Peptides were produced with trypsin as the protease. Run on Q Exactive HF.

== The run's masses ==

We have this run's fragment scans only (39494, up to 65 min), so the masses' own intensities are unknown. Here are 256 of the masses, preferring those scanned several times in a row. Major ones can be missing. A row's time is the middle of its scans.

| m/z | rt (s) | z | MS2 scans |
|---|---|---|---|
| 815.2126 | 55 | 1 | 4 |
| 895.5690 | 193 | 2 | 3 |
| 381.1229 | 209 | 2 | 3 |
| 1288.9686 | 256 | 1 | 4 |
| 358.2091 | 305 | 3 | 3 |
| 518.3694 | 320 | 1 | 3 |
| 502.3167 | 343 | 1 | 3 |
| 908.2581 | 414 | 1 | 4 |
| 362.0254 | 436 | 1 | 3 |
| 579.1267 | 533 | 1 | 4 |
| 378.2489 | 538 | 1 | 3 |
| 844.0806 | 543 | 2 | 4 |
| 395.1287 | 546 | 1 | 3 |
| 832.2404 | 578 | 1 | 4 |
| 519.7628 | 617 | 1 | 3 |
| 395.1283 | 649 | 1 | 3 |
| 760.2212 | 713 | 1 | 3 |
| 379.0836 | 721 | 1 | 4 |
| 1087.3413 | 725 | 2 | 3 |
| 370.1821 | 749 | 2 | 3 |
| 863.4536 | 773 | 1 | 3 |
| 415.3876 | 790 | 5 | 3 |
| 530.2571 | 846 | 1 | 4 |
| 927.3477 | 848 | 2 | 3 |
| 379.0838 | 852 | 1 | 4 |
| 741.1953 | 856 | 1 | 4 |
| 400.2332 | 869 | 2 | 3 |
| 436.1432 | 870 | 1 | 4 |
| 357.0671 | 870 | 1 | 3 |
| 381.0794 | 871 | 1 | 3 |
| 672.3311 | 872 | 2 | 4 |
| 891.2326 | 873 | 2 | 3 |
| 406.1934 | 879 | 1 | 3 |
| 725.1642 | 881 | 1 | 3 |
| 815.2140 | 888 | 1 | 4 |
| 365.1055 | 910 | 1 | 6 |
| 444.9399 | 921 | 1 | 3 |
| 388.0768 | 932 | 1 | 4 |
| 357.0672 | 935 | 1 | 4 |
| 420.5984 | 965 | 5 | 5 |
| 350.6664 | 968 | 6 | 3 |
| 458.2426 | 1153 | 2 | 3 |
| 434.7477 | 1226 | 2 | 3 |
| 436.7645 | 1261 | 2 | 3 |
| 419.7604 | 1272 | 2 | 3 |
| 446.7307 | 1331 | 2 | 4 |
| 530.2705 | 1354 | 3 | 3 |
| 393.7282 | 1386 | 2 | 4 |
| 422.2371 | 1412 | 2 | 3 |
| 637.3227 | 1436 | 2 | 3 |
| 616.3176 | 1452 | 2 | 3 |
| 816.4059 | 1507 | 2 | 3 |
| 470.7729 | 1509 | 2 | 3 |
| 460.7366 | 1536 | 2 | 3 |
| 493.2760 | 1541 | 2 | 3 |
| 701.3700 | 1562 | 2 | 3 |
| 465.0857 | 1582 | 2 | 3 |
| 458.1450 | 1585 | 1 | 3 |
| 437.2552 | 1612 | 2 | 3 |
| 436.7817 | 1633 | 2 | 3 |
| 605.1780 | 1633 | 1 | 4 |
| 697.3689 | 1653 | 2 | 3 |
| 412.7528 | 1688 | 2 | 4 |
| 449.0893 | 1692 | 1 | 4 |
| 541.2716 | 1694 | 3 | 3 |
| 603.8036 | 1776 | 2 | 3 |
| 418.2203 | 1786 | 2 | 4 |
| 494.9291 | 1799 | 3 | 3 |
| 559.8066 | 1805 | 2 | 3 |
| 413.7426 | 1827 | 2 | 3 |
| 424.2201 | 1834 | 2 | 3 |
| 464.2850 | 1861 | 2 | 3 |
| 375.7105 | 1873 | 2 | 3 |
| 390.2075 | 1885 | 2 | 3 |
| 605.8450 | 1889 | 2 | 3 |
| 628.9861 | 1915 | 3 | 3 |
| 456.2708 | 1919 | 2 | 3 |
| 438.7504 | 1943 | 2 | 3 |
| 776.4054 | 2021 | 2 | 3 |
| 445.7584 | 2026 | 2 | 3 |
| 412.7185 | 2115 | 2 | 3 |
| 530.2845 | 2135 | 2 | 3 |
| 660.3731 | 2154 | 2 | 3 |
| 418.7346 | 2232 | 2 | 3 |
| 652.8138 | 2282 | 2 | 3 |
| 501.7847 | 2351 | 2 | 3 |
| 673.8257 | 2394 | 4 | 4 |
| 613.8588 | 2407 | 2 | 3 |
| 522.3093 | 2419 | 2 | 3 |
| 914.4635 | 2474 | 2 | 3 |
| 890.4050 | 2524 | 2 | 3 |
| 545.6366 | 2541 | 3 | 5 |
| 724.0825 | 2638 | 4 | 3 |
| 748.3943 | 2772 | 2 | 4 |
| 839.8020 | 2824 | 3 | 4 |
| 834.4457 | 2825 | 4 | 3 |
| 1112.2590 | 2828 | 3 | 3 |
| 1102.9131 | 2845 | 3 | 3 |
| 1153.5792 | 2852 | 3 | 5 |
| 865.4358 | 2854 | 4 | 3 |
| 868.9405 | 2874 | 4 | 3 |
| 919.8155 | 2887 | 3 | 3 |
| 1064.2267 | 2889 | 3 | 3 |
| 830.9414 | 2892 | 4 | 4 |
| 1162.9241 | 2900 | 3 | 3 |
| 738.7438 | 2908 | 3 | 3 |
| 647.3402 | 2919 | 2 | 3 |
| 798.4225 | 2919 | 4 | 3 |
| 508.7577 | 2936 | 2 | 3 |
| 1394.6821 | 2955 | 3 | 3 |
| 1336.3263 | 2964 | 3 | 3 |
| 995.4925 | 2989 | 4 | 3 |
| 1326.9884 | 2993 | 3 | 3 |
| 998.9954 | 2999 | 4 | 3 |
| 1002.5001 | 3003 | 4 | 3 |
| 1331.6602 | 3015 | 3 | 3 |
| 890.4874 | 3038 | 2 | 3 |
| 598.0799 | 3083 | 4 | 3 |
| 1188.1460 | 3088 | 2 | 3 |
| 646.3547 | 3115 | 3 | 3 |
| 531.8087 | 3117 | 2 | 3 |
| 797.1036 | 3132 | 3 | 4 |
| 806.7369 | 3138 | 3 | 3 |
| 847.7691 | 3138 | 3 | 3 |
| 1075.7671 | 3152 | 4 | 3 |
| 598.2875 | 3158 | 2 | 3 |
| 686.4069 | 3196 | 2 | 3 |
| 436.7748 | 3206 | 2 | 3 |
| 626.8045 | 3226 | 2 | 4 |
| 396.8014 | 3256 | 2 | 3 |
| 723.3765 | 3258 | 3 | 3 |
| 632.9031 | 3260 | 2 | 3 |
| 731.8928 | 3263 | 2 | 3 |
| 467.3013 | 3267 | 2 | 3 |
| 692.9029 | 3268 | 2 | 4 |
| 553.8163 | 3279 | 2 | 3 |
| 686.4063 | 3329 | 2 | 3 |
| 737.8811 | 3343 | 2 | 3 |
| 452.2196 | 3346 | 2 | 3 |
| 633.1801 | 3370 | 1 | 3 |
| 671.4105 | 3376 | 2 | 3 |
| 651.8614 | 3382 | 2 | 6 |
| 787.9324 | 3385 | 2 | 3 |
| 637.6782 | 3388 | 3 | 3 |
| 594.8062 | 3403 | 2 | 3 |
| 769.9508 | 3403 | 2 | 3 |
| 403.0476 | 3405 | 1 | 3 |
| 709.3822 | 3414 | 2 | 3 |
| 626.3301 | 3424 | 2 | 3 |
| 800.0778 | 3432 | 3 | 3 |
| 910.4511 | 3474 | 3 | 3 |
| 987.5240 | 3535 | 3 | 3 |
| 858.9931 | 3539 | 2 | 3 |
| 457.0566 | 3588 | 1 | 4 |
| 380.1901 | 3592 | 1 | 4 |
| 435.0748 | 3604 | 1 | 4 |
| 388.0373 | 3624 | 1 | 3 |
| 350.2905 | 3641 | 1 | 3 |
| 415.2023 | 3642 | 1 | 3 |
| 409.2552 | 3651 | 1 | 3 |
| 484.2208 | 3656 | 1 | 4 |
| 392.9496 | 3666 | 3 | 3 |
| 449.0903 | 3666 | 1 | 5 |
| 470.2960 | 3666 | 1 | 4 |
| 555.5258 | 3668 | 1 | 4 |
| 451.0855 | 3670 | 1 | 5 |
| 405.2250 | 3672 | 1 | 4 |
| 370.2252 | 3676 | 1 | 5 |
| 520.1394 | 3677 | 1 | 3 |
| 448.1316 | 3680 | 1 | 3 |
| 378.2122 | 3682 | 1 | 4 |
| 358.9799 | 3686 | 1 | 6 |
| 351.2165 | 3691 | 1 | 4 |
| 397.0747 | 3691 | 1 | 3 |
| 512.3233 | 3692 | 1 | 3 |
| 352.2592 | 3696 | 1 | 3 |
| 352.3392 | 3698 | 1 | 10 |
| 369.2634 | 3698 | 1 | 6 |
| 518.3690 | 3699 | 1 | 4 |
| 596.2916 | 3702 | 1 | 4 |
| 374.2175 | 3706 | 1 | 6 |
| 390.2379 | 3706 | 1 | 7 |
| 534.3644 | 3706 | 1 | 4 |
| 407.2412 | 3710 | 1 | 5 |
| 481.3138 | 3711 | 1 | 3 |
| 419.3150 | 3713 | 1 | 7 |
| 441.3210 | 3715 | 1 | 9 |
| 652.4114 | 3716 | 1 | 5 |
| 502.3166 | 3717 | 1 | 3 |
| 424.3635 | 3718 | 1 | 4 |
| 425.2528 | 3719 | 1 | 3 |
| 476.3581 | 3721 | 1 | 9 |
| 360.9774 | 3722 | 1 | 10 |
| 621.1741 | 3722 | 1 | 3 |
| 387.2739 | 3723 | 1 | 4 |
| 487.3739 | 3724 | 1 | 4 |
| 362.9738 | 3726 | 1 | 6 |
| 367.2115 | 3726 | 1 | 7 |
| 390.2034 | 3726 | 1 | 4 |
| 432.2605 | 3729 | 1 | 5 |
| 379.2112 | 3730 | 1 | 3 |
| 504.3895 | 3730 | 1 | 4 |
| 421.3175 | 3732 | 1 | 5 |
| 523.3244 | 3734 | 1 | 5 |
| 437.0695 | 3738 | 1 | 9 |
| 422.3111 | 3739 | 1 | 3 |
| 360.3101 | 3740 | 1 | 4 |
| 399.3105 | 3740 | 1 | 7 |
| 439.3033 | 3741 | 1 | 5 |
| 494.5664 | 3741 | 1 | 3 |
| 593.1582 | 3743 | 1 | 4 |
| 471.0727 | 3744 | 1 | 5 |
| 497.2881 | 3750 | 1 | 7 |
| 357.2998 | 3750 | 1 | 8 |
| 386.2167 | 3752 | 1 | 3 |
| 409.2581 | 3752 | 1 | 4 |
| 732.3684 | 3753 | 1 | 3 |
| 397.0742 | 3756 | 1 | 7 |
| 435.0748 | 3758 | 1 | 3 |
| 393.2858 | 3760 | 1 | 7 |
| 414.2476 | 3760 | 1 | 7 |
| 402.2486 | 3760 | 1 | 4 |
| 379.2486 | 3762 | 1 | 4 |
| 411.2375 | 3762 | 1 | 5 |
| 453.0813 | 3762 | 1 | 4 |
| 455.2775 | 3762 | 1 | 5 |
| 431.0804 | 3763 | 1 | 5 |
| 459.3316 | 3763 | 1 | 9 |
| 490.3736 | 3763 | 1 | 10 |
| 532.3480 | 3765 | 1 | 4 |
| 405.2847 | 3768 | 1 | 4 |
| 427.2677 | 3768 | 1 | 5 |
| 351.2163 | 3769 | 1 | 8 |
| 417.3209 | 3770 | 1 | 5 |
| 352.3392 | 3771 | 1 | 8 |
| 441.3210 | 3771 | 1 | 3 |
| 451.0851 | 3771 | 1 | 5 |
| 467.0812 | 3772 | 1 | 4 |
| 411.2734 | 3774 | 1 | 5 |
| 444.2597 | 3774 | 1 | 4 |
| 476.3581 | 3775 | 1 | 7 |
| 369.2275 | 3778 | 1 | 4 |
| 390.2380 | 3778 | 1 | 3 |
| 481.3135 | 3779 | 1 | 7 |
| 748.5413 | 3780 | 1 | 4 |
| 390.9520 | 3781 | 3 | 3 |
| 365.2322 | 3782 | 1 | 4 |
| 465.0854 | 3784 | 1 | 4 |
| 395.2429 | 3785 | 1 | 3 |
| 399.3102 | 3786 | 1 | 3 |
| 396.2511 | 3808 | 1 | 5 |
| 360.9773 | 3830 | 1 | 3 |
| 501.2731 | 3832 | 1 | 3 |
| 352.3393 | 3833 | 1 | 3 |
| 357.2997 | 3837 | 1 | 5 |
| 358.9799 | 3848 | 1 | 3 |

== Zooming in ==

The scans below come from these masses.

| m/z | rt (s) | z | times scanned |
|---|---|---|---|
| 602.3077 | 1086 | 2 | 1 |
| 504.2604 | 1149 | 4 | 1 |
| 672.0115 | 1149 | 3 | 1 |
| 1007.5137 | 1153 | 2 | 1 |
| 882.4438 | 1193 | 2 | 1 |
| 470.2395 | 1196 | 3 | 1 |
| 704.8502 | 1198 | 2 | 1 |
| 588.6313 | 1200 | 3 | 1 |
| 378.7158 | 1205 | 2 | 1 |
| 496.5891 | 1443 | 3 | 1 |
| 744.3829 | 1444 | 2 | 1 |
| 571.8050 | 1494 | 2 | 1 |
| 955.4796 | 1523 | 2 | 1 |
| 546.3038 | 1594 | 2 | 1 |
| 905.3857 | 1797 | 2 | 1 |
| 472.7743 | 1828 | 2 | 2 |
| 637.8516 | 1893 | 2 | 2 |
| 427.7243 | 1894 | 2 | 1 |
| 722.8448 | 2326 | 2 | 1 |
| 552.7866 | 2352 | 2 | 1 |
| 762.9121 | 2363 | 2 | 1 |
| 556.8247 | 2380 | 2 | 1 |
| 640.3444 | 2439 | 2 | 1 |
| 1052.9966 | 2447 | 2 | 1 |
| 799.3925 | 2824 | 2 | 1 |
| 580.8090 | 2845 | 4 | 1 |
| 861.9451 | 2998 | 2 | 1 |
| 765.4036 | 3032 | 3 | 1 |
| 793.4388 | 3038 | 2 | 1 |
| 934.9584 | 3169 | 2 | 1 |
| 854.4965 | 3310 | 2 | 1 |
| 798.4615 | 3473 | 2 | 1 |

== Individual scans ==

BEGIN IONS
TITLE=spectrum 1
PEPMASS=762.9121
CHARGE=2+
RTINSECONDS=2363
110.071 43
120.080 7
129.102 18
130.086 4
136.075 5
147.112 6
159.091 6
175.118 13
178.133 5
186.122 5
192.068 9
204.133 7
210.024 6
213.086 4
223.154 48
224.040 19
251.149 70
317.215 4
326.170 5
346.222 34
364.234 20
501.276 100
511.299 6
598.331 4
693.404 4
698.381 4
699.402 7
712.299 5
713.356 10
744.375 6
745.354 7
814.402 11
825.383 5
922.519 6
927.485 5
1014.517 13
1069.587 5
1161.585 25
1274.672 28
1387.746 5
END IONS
Leading candidate: HLIFSITPDPQTR (0.99)
Labelled peaks: y1 = 175.118, y4 = 501.276, y6 = 713.356, y7 = 814.402, y8 = 927.485, y9 = 1014.517, y10 = 1161.585, y11 = 1274.672, y12 = 1387.746, b2 = 251.149, b3 = 364.234, b4 = 511.299, b5 = 598.331, b3-18 = 346.222, b6-18 = 693.404, a2 = 223.154, internal PD = 213.086, immonium H = 110.071, immonium F = 120.080

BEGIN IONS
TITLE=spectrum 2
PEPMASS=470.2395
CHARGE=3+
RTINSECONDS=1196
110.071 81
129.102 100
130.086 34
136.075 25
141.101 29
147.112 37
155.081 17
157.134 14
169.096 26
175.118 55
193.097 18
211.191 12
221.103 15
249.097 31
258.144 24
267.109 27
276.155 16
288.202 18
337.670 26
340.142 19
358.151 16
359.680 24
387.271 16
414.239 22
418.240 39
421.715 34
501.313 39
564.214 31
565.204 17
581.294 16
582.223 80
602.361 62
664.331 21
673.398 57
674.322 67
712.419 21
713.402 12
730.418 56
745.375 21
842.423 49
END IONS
Leading candidate: EHGSGNPGATNVLR (0.90)
Labelled peaks: y1 = 175.118, y2 = 288.202, y3 = 387.271, y4 = 501.313, y5 = 602.361, y6 = 673.398, y7 = 730.418, y8^2+ = 414.239, b2 = 267.109, b6 = 582.223, b7^2+ = 340.142, b2-18 = 249.097, b6-18 = 564.214, b6-17 = 565.204, internal PG = 155.081, immonium H = 110.071

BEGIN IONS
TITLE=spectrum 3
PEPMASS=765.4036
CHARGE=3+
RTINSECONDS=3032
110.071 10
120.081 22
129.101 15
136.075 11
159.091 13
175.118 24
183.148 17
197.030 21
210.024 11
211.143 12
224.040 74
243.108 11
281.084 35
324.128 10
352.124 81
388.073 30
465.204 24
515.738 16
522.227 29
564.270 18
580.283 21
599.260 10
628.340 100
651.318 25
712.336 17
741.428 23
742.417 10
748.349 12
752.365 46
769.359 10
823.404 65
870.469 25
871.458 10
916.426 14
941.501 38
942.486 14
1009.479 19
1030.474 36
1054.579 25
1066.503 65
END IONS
Leading candidate: M[+15.9949]HSNIIGFNPLLAELPASPTR (0.99)
Labelled peaks: y1 = 175.118, y6 = 628.340, y7 = 741.428, y8 = 870.469, y9 = 941.501, y10 = 1054.579, b5 = 599.260, b6 = 712.336, b7 = 769.359, b8 = 916.426, b9 = 1030.474, b9^2+ = 515.738, b10^2+ = 564.270, immonium H = 110.071, immonium F = 120.081

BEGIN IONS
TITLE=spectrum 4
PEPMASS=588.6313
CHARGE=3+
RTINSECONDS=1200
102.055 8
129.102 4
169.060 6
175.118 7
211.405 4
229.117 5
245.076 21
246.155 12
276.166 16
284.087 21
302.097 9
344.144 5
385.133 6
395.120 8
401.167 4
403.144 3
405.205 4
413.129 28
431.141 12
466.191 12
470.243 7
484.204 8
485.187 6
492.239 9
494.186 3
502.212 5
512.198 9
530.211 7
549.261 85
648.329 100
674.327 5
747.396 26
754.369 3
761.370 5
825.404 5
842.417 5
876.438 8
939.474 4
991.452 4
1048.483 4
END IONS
Leading candidate: KQEEAPAAPPAPTAEEK (0.90)
Labelled peaks: y3 = 405.205, y6 = 674.327, y8 = 842.417, y9 = 939.474, y9^2+ = 470.243, b7 = 754.369, b8 = 825.404, y1-18 = 129.102, immonium E = 102.055
Another precursor seems to contribute: EGDEVVGSETR, 2+, precursor 589.27. Ions: y1 = 175.118, y2 = 276.166, b3 = 302.097, b4 = 431.141, y4 = 492.239, b5 = 530.211, y5 = 549.261, y6 = 648.329, y7 = 747.396, y8 = 876.438, y10 = 1048.483

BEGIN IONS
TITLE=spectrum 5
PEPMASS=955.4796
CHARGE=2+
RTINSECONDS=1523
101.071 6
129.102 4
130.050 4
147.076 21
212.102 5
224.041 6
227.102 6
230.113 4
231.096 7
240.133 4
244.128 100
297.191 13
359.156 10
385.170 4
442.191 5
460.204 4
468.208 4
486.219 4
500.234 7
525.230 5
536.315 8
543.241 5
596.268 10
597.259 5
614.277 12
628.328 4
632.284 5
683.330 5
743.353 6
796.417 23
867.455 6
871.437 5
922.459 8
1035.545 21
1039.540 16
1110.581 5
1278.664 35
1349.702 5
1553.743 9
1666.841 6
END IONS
Leading candidate: TEQTTAPAAPAKPSSDIPQ (0.99)
Labelled peaks: y1 = 147.076, y2 = 244.128, y7 = 743.353, y8 = 871.437, y10 = 1039.540, y11 = 1110.581, y13 = 1278.664, y14 = 1349.702, b2 = 231.096, b3 = 359.156, b4 = 460.204, b6 = 632.284, b16 = 1553.743, b17 = 1666.841, y1-17 = 130.050, y2-17 = 227.102, b4-18 = 442.191, b5-18 = 543.241, b6-18 = 614.277, internal QT-18 = 212.102, internal QT = 230.113, internal APA = 240.133, internal PAK = 297.191, internal PSSDI = 500.234, internal PAAPAK = 536.315, immonium Q = 101.071

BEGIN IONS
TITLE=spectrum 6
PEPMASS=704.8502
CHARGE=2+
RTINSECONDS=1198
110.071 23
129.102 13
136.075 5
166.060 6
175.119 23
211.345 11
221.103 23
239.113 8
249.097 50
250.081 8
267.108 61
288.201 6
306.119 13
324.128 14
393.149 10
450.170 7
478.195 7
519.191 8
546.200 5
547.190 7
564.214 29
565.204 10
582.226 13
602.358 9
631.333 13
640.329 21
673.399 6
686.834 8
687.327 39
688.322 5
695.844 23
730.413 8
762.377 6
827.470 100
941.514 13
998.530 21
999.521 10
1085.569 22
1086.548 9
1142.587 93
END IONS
Same neutral mass as scan 2, at another charge and at about the same time. The peaks in common include scan 2's b2, b6, y1, y2, y5, y6 and y7.
Leading candidate: EHGSGNPGATNVLR (0.99)
Labelled peaks: y1 = 175.119, y2 = 288.201, y5 = 602.358, y6 = 673.399, y7 = 730.413, y8 = 827.470, y9 = 941.514, y10 = 998.530, y11 = 1085.569, y12 = 1142.587, y13^2+ = 640.329, b2 = 267.108, b3 = 324.128, b6 = 582.226, b2-18 = 249.097, b3-18 = 306.119, b4-18 = 393.149, b5-18 = 450.170, b6-18 = 564.214, b6-17 = 565.204, a2 = 239.113, precursor-18^2+ = 695.844, immonium H = 110.071

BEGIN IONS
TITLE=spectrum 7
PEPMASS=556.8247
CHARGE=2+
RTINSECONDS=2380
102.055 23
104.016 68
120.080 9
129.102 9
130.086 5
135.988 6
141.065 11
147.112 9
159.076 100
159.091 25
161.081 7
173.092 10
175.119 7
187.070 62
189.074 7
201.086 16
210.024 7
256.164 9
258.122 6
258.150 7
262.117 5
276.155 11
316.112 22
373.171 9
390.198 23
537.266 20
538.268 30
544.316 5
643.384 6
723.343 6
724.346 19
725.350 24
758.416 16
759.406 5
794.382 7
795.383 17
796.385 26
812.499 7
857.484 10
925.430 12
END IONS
Leading candidate: AALVDVLQQR (0.90)
Labelled peaks: y1 = 175.119, y4 = 544.316, y5 = 643.384, y6 = 758.416, y7 = 857.484, b3 = 256.164

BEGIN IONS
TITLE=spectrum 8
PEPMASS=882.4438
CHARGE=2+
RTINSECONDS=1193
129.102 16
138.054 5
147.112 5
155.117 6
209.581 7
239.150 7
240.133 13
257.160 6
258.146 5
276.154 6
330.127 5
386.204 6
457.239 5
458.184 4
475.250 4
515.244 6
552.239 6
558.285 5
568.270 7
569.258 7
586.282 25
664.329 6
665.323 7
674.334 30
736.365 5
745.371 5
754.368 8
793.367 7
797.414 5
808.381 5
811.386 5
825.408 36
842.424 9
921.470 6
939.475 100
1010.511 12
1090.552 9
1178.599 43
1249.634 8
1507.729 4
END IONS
Same neutral mass as scan 4, at another charge and at about the same time. Shared peaks include scan 4's b7, b8, y6, y8 and y9.
Leading candidate: KQEEAPAAPPAPTAEEK (0.99)
Labelled peaks: y1 = 147.112, y2 = 276.154, y6 = 674.334, y7 = 745.371, y8 = 842.424, y9 = 939.475, y10 = 1010.511, y12 = 1178.599, y13 = 1249.634, y15 = 1507.729, b2 = 257.160, b3 = 386.204, b4 = 515.244, b5 = 586.282, b7 = 754.368, b8 = 825.408, b11 = 1090.552, y1-18 = 129.102, y2-18 = 258.146, y9-18 = 921.470, b2-18 = 239.150, b2-17 = 240.133, b5-18 = 568.270, b5-17 = 569.258, b6-18 = 665.323, b7-18 = 736.365, b8-17 = 808.381, a5 = 558.285, a8 = 797.414, internal EEA = 330.127, internal QEEA = 458.184

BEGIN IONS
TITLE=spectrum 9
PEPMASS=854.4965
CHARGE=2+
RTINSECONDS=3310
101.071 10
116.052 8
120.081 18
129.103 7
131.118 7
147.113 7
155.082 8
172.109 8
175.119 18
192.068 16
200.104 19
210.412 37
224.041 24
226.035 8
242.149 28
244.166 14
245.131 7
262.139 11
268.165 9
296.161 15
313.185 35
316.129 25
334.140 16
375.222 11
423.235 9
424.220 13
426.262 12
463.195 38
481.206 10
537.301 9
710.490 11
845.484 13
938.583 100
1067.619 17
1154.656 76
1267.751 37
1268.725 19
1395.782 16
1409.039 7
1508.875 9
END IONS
Leading candidate: QALQLSEPMPLLIVR (0.99)
Labelled peaks: y1 = 175.119, y6 = 710.490, y8 = 938.583, y9 = 1067.619, y10 = 1154.656, y11 = 1267.751, y12 = 1395.782, y13 = 1508.875, b2 = 200.104, b3 = 313.185, b3-17 = 296.161, b4-18 = 423.235, b4-17 = 424.220, b5-17 = 537.301, a1 = 101.071, a2 = 172.109, precursor-18^2+ = 845.484, internal LQ = 242.149

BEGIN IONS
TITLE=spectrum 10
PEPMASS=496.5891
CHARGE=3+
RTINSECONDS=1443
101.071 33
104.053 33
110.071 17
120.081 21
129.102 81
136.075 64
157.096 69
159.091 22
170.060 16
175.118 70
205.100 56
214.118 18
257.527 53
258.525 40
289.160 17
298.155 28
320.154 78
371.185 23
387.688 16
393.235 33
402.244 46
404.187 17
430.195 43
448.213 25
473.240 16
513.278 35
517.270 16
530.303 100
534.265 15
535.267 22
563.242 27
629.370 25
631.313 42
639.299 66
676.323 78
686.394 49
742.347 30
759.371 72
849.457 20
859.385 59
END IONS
Leading candidate: VRHMDYGVQLNR (0.99)
Labelled peaks: y1 = 175.118, y2 = 289.160, y3 = 402.244, y4 = 530.303, y5 = 629.370, y6 = 686.394, y7 = 849.457, b3 = 393.235, b5 = 639.299, b5^2+ = 320.154, b7 = 859.385, b7^2+ = 430.195, y4-17 = 513.278, b2-17^2+ = 120.081, internal GV-28 = 129.102, internal GV = 157.096, immonium Q = 101.071, immonium M = 104.053, immonium H = 110.071, immonium Y = 136.075

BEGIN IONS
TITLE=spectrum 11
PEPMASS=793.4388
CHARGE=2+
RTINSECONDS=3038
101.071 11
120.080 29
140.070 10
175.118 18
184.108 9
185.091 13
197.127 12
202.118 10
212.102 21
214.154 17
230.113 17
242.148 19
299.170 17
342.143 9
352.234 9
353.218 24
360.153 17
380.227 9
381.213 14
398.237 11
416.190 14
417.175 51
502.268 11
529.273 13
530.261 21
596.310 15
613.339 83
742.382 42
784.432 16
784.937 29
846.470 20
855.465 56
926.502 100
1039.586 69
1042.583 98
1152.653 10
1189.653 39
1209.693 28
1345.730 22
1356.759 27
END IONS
Leading candidate: QTFGLLAIEPNNLR (0.99)
Labelled peaks: y1 = 175.118, y5 = 613.339, y6 = 742.382, y7 = 855.465, y8 = 926.502, y9 = 1039.586, y11 = 1209.693, y12 = 1356.759, b2 = 230.113, y5-17 = 596.310, b2-18 = 212.102, b3-17 = 360.153, b4-18 = 416.190, b4-17 = 417.175, b5-18 = 529.273, b5-17 = 530.261, a1 = 101.071, a2 = 202.118, precursor-18^2+ = 784.432, immonium F = 120.080, precursor-18^2+ isotope = 784.937

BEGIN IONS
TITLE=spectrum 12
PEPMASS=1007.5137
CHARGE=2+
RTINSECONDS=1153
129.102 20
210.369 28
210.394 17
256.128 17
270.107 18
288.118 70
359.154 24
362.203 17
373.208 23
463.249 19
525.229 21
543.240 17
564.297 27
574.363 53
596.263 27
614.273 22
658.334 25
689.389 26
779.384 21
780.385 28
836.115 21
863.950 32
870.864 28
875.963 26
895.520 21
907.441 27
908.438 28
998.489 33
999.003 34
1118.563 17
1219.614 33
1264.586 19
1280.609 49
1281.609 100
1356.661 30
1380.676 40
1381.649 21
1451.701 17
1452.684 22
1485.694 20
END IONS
Leading candidate: TADIKEHTNVTDDKGTLR (0.90)
Labelled peaks: y5 = 574.363, y6 = 689.389, y10 = 1118.563, y11 = 1219.614, y12 = 1356.661, y15^2+ = 863.950, b3 = 288.118, b6 = 658.334, b3-18 = 270.107, precursor-18^2+ = 998.489, precursor-17^2+ = 999.003, internal DDK = 359.154

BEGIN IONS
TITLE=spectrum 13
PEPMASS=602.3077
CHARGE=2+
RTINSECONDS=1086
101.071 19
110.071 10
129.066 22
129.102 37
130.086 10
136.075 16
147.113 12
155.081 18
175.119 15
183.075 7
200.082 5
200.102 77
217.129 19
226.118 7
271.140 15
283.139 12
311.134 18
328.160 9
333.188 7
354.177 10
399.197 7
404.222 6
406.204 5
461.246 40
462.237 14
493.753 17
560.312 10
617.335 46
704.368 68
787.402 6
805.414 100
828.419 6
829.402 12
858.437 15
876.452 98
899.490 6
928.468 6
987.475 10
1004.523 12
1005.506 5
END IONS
Leading candidate: GAAQATSGVGAASR (0.99)
Labelled peaks: y1 = 175.119, y3 = 333.188, y4 = 404.222, y5 = 461.246, y6 = 560.312, y7 = 617.335, y8 = 704.368, y9 = 805.414, y10 = 876.452, b2 = 129.066, b3 = 200.102, b4 = 328.160, b5 = 399.197, y9-18 = 787.402, y10-18 = 858.437, y11-17 = 987.475, y11-18^2+ = 493.753, b4-17 = 311.134, a2 = 101.071, internal AAQ = 271.140

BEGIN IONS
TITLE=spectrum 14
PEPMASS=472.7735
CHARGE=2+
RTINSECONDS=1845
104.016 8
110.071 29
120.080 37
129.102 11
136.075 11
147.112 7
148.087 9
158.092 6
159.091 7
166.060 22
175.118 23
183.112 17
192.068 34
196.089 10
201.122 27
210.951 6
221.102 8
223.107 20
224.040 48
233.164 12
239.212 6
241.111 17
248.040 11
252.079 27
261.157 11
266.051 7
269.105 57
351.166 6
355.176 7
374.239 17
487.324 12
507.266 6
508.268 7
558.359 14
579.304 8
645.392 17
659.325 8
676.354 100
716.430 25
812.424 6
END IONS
Leading candidate: EVASALGGLK (0.99)
Labelled peaks: y1 = 147.112, y4 = 374.239, y5 = 487.324, y6 = 558.359, y7 = 645.392, y8 = 716.430, y1-18 = 129.102, a2 = 201.122

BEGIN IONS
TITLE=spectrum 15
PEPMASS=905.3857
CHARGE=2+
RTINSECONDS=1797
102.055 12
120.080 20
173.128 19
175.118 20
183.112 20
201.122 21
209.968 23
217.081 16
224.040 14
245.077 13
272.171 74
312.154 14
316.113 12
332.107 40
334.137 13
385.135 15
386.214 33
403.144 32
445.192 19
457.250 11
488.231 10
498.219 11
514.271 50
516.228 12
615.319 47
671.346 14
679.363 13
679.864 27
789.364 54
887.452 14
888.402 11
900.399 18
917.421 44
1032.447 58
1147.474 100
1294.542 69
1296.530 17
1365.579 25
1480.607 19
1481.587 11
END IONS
Leading candidate: LSEDAFDDQC[+71.0371]TGANPR (0.90)
Labelled peaks: y1 = 175.118, y2 = 272.171, y3 = 386.214, y4 = 457.250, y5 = 514.271, y6 = 615.319, y7 = 789.364, y8 = 917.421, y9 = 1032.447, y10 = 1147.474, y11 = 1294.542, y12 = 1365.579, y13 = 1480.607, b2 = 201.122, b4 = 445.192, b5 = 516.228, y8-17 = 900.399, b2-18 = 183.112, b3-18 = 312.154, b5-18 = 498.219, a2 = 173.128, a5 = 488.231, internal SE = 217.081, internal ED = 245.077, internal EDA = 316.113, internal SED = 332.107, internal DAF = 334.137, internal SEDA = 403.144, immonium E = 102.055, immonium F = 120.080

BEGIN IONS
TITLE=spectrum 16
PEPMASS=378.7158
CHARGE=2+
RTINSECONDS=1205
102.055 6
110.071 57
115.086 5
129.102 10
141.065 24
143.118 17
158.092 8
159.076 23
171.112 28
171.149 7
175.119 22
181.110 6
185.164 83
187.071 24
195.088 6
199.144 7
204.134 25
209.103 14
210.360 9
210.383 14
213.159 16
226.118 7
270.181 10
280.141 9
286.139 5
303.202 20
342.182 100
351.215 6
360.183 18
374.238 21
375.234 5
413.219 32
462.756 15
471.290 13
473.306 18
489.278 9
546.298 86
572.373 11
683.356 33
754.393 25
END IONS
Leading candidate: LGDPAGVK (0.70)
Labelled peaks: y3 = 303.202, y4 = 374.238, y5 = 471.290, b2 = 171.112, b3 = 286.139, y1-18 = 129.102, a2 = 143.118
Another precursor seems to contribute: VIVAAHGNSLR, 3+, precursor 379.56. Ions: y1 = 175.119, b2 = 213.159, y3 = 375.234, y4 = 489.278, y5 = 546.298, y6 = 683.356, y7 = 754.393

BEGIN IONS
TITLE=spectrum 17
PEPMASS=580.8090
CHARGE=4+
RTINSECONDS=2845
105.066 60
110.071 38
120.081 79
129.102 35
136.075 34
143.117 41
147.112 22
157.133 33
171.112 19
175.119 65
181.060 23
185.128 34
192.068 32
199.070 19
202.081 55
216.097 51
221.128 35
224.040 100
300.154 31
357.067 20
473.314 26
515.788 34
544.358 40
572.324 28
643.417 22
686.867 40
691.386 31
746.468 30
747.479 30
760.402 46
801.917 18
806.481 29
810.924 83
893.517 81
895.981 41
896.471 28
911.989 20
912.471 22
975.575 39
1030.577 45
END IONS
Leading candidate: SQSNLGITFNDLHSYVAGLKR (0.99)
Labelled peaks: y1 = 175.119, y4 = 473.314, y5 = 544.358, y6 = 643.417, y7 = 806.481, y8 = 893.517, y9 = 1030.577, y9^2+ = 515.788, y10^2+ = 572.324, y12^2+ = 686.867, y13^2+ = 760.402, y14^2+ = 810.924, y16^2+ = 895.981, b2 = 216.097, y14-18^2+ = 801.917, b2-17 = 199.070, internal LG-28 = 143.117, internal LG = 171.112, internal SN = 202.081, immonium H = 110.071, immonium F = 120.081, immonium Y = 136.075

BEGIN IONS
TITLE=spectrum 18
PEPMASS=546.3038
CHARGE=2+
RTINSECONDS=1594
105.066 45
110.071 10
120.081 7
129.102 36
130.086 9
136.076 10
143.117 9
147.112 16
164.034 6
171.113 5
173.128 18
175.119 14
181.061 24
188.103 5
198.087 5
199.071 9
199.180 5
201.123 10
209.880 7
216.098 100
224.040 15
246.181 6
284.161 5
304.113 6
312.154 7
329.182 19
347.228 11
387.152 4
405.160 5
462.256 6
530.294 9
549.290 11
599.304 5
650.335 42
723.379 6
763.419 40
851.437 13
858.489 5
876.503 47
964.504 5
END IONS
Leading candidate: SQLLTSDTVK (0.90)
Labelled peaks: y1 = 147.112, y2 = 246.181, y3 = 347.228, y4 = 462.256, y5 = 549.290, y6 = 650.335, y7 = 763.419, y8 = 876.503, b2 = 216.098, b3 = 329.182, y1-18 = 129.102, y1-17 = 130.086, y8-18 = 858.489, b2-18 = 198.087, b2-17 = 199.071, b3-17 = 312.154, a2 = 188.103, internal TV-28 = 173.128, internal TV = 201.123, internal TSD = 304.113, internal TSDT = 405.160

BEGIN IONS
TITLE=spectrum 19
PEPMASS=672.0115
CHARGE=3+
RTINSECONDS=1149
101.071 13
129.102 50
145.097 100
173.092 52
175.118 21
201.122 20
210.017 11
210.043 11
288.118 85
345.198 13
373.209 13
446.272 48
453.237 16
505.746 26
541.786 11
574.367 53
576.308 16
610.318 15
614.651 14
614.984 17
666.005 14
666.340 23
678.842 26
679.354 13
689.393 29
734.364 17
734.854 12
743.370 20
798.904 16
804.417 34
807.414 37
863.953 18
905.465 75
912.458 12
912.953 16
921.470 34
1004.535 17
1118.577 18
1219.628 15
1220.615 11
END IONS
Same neutral mass as scan 12, at another charge and at about the same time. Recurring here: that scan's b3, y5, y6, y10, y11 and y15^2+.
Leading candidate: TADIKEHTNVTDDKGTLR (0.99)
Labelled peaks: y1 = 175.118, y4 = 446.272, y5 = 574.367, y6 = 689.393, y6^2+ = 345.198, y7 = 804.417, y8 = 905.465, y8^2+ = 453.237, y9 = 1004.535, y10 = 1118.577, y11 = 1219.628, y11^2+ = 610.318, y12^2+ = 678.842, y13^2+ = 743.370, y14^2+ = 807.414, y15^2+ = 863.953, y15^3+ = 576.308, y16^2+ = 921.470, y16^3+ = 614.651, b2 = 173.092, b3 = 288.118, b9^2+ = 505.746, y13-18^2+ = 734.364, y13-17^2+ = 734.854, y14-17^2+ = 798.904, y16-18^2+ = 912.458, y16-17^2+ = 912.953, a2 = 145.097, precursor-18^3+ = 666.005, precursor-17^3+ = 666.340, internal VT = 201.122, y16^3+ isotope = 614.984

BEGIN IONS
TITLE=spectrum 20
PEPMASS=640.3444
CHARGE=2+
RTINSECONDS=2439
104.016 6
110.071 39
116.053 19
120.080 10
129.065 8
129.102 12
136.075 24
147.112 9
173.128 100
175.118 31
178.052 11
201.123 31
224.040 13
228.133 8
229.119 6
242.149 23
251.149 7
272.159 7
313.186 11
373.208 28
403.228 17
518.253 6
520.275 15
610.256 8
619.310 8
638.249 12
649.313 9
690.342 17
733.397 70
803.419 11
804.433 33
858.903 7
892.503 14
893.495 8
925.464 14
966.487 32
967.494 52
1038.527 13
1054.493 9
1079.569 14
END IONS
Leading candidate: GALAYAPGVFASR (0.99)
Labelled peaks: y1 = 175.118, y7 = 733.397, y8 = 804.433, y9 = 967.494, y10 = 1038.527, b2 = 129.065, b3 = 242.149, b4 = 313.186, immonium F = 120.080, immonium Y = 136.075
Another precursor seems to contribute: SLAENADHIYLATDLDR, 3+, precursor 639.65. Ions: b2 = 201.123, b3 = 272.159, y3 = 403.228, y4 = 518.253, y6 = 690.342, y7 = 803.419, y8 = 966.487, y9 = 1079.569

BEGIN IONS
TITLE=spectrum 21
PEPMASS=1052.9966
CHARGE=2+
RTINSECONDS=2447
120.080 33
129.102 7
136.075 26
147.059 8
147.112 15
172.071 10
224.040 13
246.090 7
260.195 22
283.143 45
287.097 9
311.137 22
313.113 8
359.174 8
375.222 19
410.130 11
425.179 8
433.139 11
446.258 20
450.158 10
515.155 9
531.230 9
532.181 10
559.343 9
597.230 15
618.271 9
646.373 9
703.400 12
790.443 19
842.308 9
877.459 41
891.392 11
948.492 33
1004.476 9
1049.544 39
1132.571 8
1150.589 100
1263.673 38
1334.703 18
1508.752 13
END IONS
Leading candidate: FYNGDC[+71.0371]AITTASSGSLADIK (0.90)
Labelled peaks: y1 = 147.112, y2 = 260.195, y3 = 375.222, y4 = 446.258, y5 = 559.343, y6 = 646.373, y7 = 703.400, y9 = 877.459, y10 = 948.492, y11 = 1049.544, y12 = 1150.589, y13 = 1263.673, y14 = 1334.703, y15 = 1508.752, b2 = 311.137, b3 = 425.179, b5 = 597.230, b7 = 842.308, y1-18 = 129.102, y12-18 = 1132.571, a2 = 283.143, internal NG = 172.071, internal C[+71.0371]A = 246.090, internal NGD = 287.097, internal C[+71.0371]AI = 359.174, internal YNGD = 450.158, immonium F = 120.080, immonium Y = 136.075

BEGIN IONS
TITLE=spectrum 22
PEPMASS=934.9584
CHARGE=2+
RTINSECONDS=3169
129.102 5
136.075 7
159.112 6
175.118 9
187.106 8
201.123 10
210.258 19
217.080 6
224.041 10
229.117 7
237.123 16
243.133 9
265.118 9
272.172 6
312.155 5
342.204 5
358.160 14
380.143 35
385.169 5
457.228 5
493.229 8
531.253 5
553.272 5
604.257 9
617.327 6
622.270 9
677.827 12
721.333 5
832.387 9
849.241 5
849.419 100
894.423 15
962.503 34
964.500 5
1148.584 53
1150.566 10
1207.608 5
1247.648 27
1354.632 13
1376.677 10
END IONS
Leading candidate: TYDLEVWLPAQNTYR (0.99)
Labelled peaks: y1 = 175.118, y4 = 553.272, y7 = 849.419, y8 = 962.503, y9 = 1148.584, y10 = 1247.648, b2 = 265.118, b3 = 380.143, b4 = 493.229, b5 = 622.270, b6 = 721.333, y7-17 = 832.387, b5-18 = 604.257, a2 = 237.123, internal DL-28 = 201.123, internal DL = 229.117, internal LE = 243.133, internal LEV = 342.204, internal DLE = 358.160, internal DLEV = 457.228, immonium Y = 136.075

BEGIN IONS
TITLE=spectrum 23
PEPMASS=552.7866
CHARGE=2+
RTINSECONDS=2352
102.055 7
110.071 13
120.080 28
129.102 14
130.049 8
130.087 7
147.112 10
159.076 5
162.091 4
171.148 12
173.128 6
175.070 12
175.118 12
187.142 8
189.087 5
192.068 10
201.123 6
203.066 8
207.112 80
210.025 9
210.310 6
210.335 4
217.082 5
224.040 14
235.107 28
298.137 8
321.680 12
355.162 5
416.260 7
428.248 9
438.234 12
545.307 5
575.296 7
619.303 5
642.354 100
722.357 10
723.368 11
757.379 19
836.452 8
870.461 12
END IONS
Leading candidate: SFIDPEQLR (0.99)
Labelled peaks: y1 = 175.118, y3 = 416.260, y4 = 545.307, y5 = 642.354, y5^2+ = 321.680, y6 = 757.379, y7 = 870.461, b2 = 235.107, a2 = 207.112, internal PEQ = 355.162, immonium E = 102.055, immonium F = 120.080

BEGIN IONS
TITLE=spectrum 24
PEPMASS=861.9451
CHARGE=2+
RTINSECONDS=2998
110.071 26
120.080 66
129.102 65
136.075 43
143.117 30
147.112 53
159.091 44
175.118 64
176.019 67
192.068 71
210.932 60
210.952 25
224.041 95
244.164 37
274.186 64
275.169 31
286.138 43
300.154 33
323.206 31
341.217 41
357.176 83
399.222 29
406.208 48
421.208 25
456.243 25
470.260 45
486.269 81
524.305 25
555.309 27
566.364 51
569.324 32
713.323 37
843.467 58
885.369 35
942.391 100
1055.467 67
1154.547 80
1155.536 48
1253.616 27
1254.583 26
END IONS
Leading candidate: GIDALVVIGGDGSYMGAK (0.90)
Labelled peaks: y1 = 147.112, y3 = 275.169, y4 = 406.208, y7 = 713.323, y9 = 885.369, y10 = 942.391, y11 = 1055.467, y12 = 1154.547, y13 = 1253.616, b3 = 286.138, b4 = 357.176, b5 = 470.260, b6 = 569.324, y1-18 = 129.102, a2 = 143.117, internal IDA = 300.154, internal DALV = 399.222, immonium Y = 136.075

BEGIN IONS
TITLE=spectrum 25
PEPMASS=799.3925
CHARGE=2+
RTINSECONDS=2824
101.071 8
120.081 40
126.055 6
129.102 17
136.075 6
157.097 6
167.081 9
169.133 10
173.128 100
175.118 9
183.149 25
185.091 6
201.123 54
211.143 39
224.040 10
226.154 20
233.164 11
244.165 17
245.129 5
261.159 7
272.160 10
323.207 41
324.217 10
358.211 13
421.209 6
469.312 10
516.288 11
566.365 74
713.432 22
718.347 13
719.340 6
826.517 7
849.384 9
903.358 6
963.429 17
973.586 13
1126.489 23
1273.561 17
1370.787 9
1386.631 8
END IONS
Leading candidate: LPLFYNMSDVNQR with an M+1 precursor (0.90)
Labelled peaks: y1 = 175.118, y4 = 516.288, y6 = 718.347, y7 = 849.384, y8 = 963.429, y9 = 1126.489, y10 = 1273.561, y11 = 1386.631, b2 = 211.143, a2 = 183.149, internal PLF = 358.211, immonium Q = 101.071, immonium F = 120.081, immonium Y = 136.075

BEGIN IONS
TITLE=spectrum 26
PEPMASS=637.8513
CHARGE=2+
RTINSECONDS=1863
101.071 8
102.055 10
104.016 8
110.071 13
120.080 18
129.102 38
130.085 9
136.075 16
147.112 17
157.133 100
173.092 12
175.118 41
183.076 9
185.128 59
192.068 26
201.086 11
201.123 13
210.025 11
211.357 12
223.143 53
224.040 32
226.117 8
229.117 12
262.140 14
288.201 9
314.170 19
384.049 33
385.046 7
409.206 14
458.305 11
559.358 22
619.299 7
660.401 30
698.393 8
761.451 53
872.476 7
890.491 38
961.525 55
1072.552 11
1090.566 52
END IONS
Leading candidate: AIEAETTTAVLR (0.99)
Labelled peaks: y1 = 175.118, y2 = 288.201, y4 = 458.305, y5 = 559.358, y6 = 660.401, y7 = 761.451, y8 = 890.491, y9 = 961.525, y10 = 1090.566, b2 = 185.128, b3 = 314.170, y8-18 = 872.476, y10-18 = 1072.552, a2 = 157.133, internal TA = 173.092, internal EA-18 = 183.076, internal EA = 201.086, immonium E = 102.055

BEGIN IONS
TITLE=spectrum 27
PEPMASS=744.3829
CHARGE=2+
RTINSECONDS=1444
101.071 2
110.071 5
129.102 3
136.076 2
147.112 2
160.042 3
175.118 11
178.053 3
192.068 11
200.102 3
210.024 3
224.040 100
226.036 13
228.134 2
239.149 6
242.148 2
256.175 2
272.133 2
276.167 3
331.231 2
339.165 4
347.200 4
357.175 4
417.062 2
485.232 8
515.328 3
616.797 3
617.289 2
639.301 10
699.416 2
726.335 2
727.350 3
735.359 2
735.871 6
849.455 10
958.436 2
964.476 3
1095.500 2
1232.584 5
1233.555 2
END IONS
Same neutral mass as scan 10, at another charge and at about the same time. The peaks in common include scan 10's b5, y1 and y7.
Leading candidate: VRHMDYGVQLNR (0.90)
Labelled peaks: y1 = 175.118, y7 = 849.455, y8 = 964.476, y10 = 1232.584, y10^2+ = 616.797, b2 = 256.175, b5 = 639.301, y2-17 = 272.133, b2-17 = 239.149, precursor-17^2+ = 735.871, immonium Q = 101.071, immonium H = 110.071, immonium Y = 136.076

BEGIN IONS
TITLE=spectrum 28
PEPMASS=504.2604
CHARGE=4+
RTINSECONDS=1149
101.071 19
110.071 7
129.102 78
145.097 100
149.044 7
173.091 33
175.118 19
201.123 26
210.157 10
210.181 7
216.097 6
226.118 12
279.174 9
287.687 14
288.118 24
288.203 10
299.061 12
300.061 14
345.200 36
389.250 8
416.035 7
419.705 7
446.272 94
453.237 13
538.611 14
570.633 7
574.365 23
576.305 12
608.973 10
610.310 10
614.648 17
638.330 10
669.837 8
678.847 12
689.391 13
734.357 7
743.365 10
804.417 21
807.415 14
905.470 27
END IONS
Same neutral mass as scan 19, at another charge and at about the same time. Shared peaks include scan 19's y8, y8^2+, y11^2+, y12^2+, y13^2+, y14^2+, y15^3+ and y16^3+.
Leading candidate: TADIKEHTNVTDDKGTLR (0.99)
Labelled peaks: y1 = 175.118, y2 = 288.203, y3 = 389.250, y4 = 446.272, y5 = 574.365, y5^2+ = 287.687, y6 = 689.391, y6^2+ = 345.200, y7 = 804.417, y8 = 905.470, y8^2+ = 453.237, y11^2+ = 610.310, y12^2+ = 678.847, y13^2+ = 743.365, y14^2+ = 807.415, y14^3+ = 538.611, y15^3+ = 576.305, y16^3+ = 614.648, y17^3+ = 638.330, b2 = 173.091, b3 = 288.118, y5-17^2+ = 279.174, y12-18^2+ = 669.837, y13-18^2+ = 734.357, a2 = 145.097, internal VT = 201.123, internal TN = 216.097, immonium H = 110.071

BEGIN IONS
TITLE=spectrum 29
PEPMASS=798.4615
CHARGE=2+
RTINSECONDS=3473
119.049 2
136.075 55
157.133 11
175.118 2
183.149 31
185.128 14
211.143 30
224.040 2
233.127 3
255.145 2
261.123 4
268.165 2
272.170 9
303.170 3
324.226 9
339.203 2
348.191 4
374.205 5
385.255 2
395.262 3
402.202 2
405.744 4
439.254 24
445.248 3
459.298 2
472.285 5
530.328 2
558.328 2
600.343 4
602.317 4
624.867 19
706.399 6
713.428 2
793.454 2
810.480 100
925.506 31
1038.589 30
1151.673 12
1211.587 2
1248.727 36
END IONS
Leading candidate: ALYPLLDPLQSLPR (0.99)
Labelled peaks: y1 = 175.118, y2 = 272.170, y3 = 385.255, y4 = 472.285, y5 = 600.343, y6 = 713.428, y7 = 810.480, y7^2+ = 405.744, y8 = 925.506, y9 = 1038.589, y10 = 1151.673, y11 = 1248.727, y11^2+ = 624.867, y12^2+ = 706.399, b2 = 185.128, b3 = 348.191, b4 = 445.248, b5 = 558.328, y2-17 = 255.145, y7-17 = 793.454, a2 = 157.133, a5 = 530.328, internal PL-28 = 183.149, internal PL = 211.143, internal YP-28 = 233.127, internal YP = 261.123, internal PLL = 324.226, internal PLQ = 339.203, internal LYP = 374.205, internal PLLD = 439.254, immonium Y = 136.075

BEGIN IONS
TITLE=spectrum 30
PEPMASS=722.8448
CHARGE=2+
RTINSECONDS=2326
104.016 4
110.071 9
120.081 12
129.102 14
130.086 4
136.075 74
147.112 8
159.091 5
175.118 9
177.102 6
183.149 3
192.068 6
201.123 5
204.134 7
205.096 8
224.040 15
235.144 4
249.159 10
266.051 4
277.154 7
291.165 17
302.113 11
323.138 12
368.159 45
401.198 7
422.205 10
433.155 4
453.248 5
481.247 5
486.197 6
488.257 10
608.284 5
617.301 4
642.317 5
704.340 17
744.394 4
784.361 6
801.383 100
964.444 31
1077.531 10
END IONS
Leading candidate: GFYLYPSEGQQR (0.99)
Labelled peaks: y1 = 175.118, y4 = 488.257, y5 = 617.301, y6 = 704.340, y7 = 801.383, y7^2+ = 401.198, y8 = 964.444, y9 = 1077.531, b2 = 205.096, b3 = 368.159, b4 = 481.247, y7-17 = 784.361, a2 = 177.102, a4 = 453.248, internal YL-28 = 249.159, internal YL = 277.154, immonium F = 120.081, immonium Y = 136.075

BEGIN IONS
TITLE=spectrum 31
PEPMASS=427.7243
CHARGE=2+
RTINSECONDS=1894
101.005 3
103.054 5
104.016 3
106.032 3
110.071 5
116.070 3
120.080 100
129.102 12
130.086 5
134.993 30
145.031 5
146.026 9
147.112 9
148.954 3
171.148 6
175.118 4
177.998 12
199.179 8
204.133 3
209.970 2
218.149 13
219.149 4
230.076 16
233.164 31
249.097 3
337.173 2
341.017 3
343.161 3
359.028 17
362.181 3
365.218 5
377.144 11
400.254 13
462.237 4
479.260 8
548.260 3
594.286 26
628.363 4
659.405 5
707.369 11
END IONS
Leading candidate: FIDNFAK (0.99)
Labelled peaks: y1 = 147.112, y2 = 218.149, y3 = 365.218, y4 = 479.260, y5 = 594.286, y6 = 707.369, y1-18 = 129.102, y1-17 = 130.086, y4-17 = 462.237, a2 = 233.164, internal DN = 230.076, internal IDN = 343.161, internal DNF = 377.144, immonium F = 120.080

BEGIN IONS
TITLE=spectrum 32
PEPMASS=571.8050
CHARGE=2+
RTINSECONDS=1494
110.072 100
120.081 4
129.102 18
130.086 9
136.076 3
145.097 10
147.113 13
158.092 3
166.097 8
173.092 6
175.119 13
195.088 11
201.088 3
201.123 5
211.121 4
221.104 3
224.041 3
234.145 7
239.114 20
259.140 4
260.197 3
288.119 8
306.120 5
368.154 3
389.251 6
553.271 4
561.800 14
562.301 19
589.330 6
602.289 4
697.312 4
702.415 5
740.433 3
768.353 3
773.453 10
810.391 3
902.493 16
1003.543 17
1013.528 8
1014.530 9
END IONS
Leading candidate: HGC[+71.0371]ALGSIVSK (0.90)
Labelled peaks: y1 = 147.113, y2 = 234.145, b2 = 195.088, b7 = 697.312, b8 = 810.391, y1-18 = 129.102, y1-17 = 130.086, immonium H = 110.072
Another precursor seems to contribute: HTEAIAELTR, 2+, precursor 570.80. Ions: y1 = 175.119, b2 = 239.114, b3 = 368.154, y3 = 389.251, y5 = 589.330, y6 = 702.415, y7 = 773.453, y8 = 902.493, y9 = 1003.543

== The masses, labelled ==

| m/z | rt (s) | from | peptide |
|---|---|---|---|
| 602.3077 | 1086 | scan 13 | GAAQATSGVGAASR |
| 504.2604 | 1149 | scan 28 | TADIKEHTNVTDDKGTLR |
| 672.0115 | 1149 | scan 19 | TADIKEHTNVTDDKGTLR |
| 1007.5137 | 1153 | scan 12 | TADIKEHTNVTDDKGTLR |
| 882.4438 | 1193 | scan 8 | KQEEAPAAPPAPTAEEK |
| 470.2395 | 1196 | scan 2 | EHGSGNPGATNVLR |
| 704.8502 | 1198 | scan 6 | EHGSGNPGATNVLR |
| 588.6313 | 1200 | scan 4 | KQEEAPAAPPAPTAEEK |
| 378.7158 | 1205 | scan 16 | LGDPAGVK (uncertain) |
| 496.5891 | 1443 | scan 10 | VRHMDYGVQLNR |
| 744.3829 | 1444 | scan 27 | VRHMDYGVQLNR |
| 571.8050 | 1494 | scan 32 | HGC[+71.0371]ALGSIVSK |
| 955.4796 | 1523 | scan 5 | TEQTTAPAAPAKPSSDIPQ |
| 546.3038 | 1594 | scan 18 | SQLLTSDTVK |
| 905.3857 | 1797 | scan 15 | LSEDAFDDQC[+71.0371]TGANPR |
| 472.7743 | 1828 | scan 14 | EVASALGGLK |
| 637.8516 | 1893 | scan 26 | AIEAETTTAVLR |
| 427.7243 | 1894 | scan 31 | FIDNFAK |
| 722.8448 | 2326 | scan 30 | GFYLYPSEGQQR |
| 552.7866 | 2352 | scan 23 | SFIDPEQLR |
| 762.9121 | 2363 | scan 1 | HLIFSITPDPQTR |
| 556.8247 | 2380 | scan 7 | AALVDVLQQR |
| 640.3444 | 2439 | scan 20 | GALAYAPGVFASR |
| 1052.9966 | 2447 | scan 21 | FYNGDC[+71.0371]AITTASSGSLADIK |
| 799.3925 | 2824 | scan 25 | LPLFYNMSDVNQR with an M+1 precursor |
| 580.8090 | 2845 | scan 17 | SQSNLGITFNDLHSYVAGLKR |
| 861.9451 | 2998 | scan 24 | GIDALVVIGGDGSYMGAK |
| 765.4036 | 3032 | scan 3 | M[+15.9949]HSNIIGFNPLLAELPASPTR |
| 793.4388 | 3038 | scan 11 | QTFGLLAIEPNNLR |
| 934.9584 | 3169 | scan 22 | TYDLEVWLPAQNTYR |
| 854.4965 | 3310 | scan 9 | QALQLSEPMPLLIVR |
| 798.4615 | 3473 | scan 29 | ALYPLLDPLQSLPR |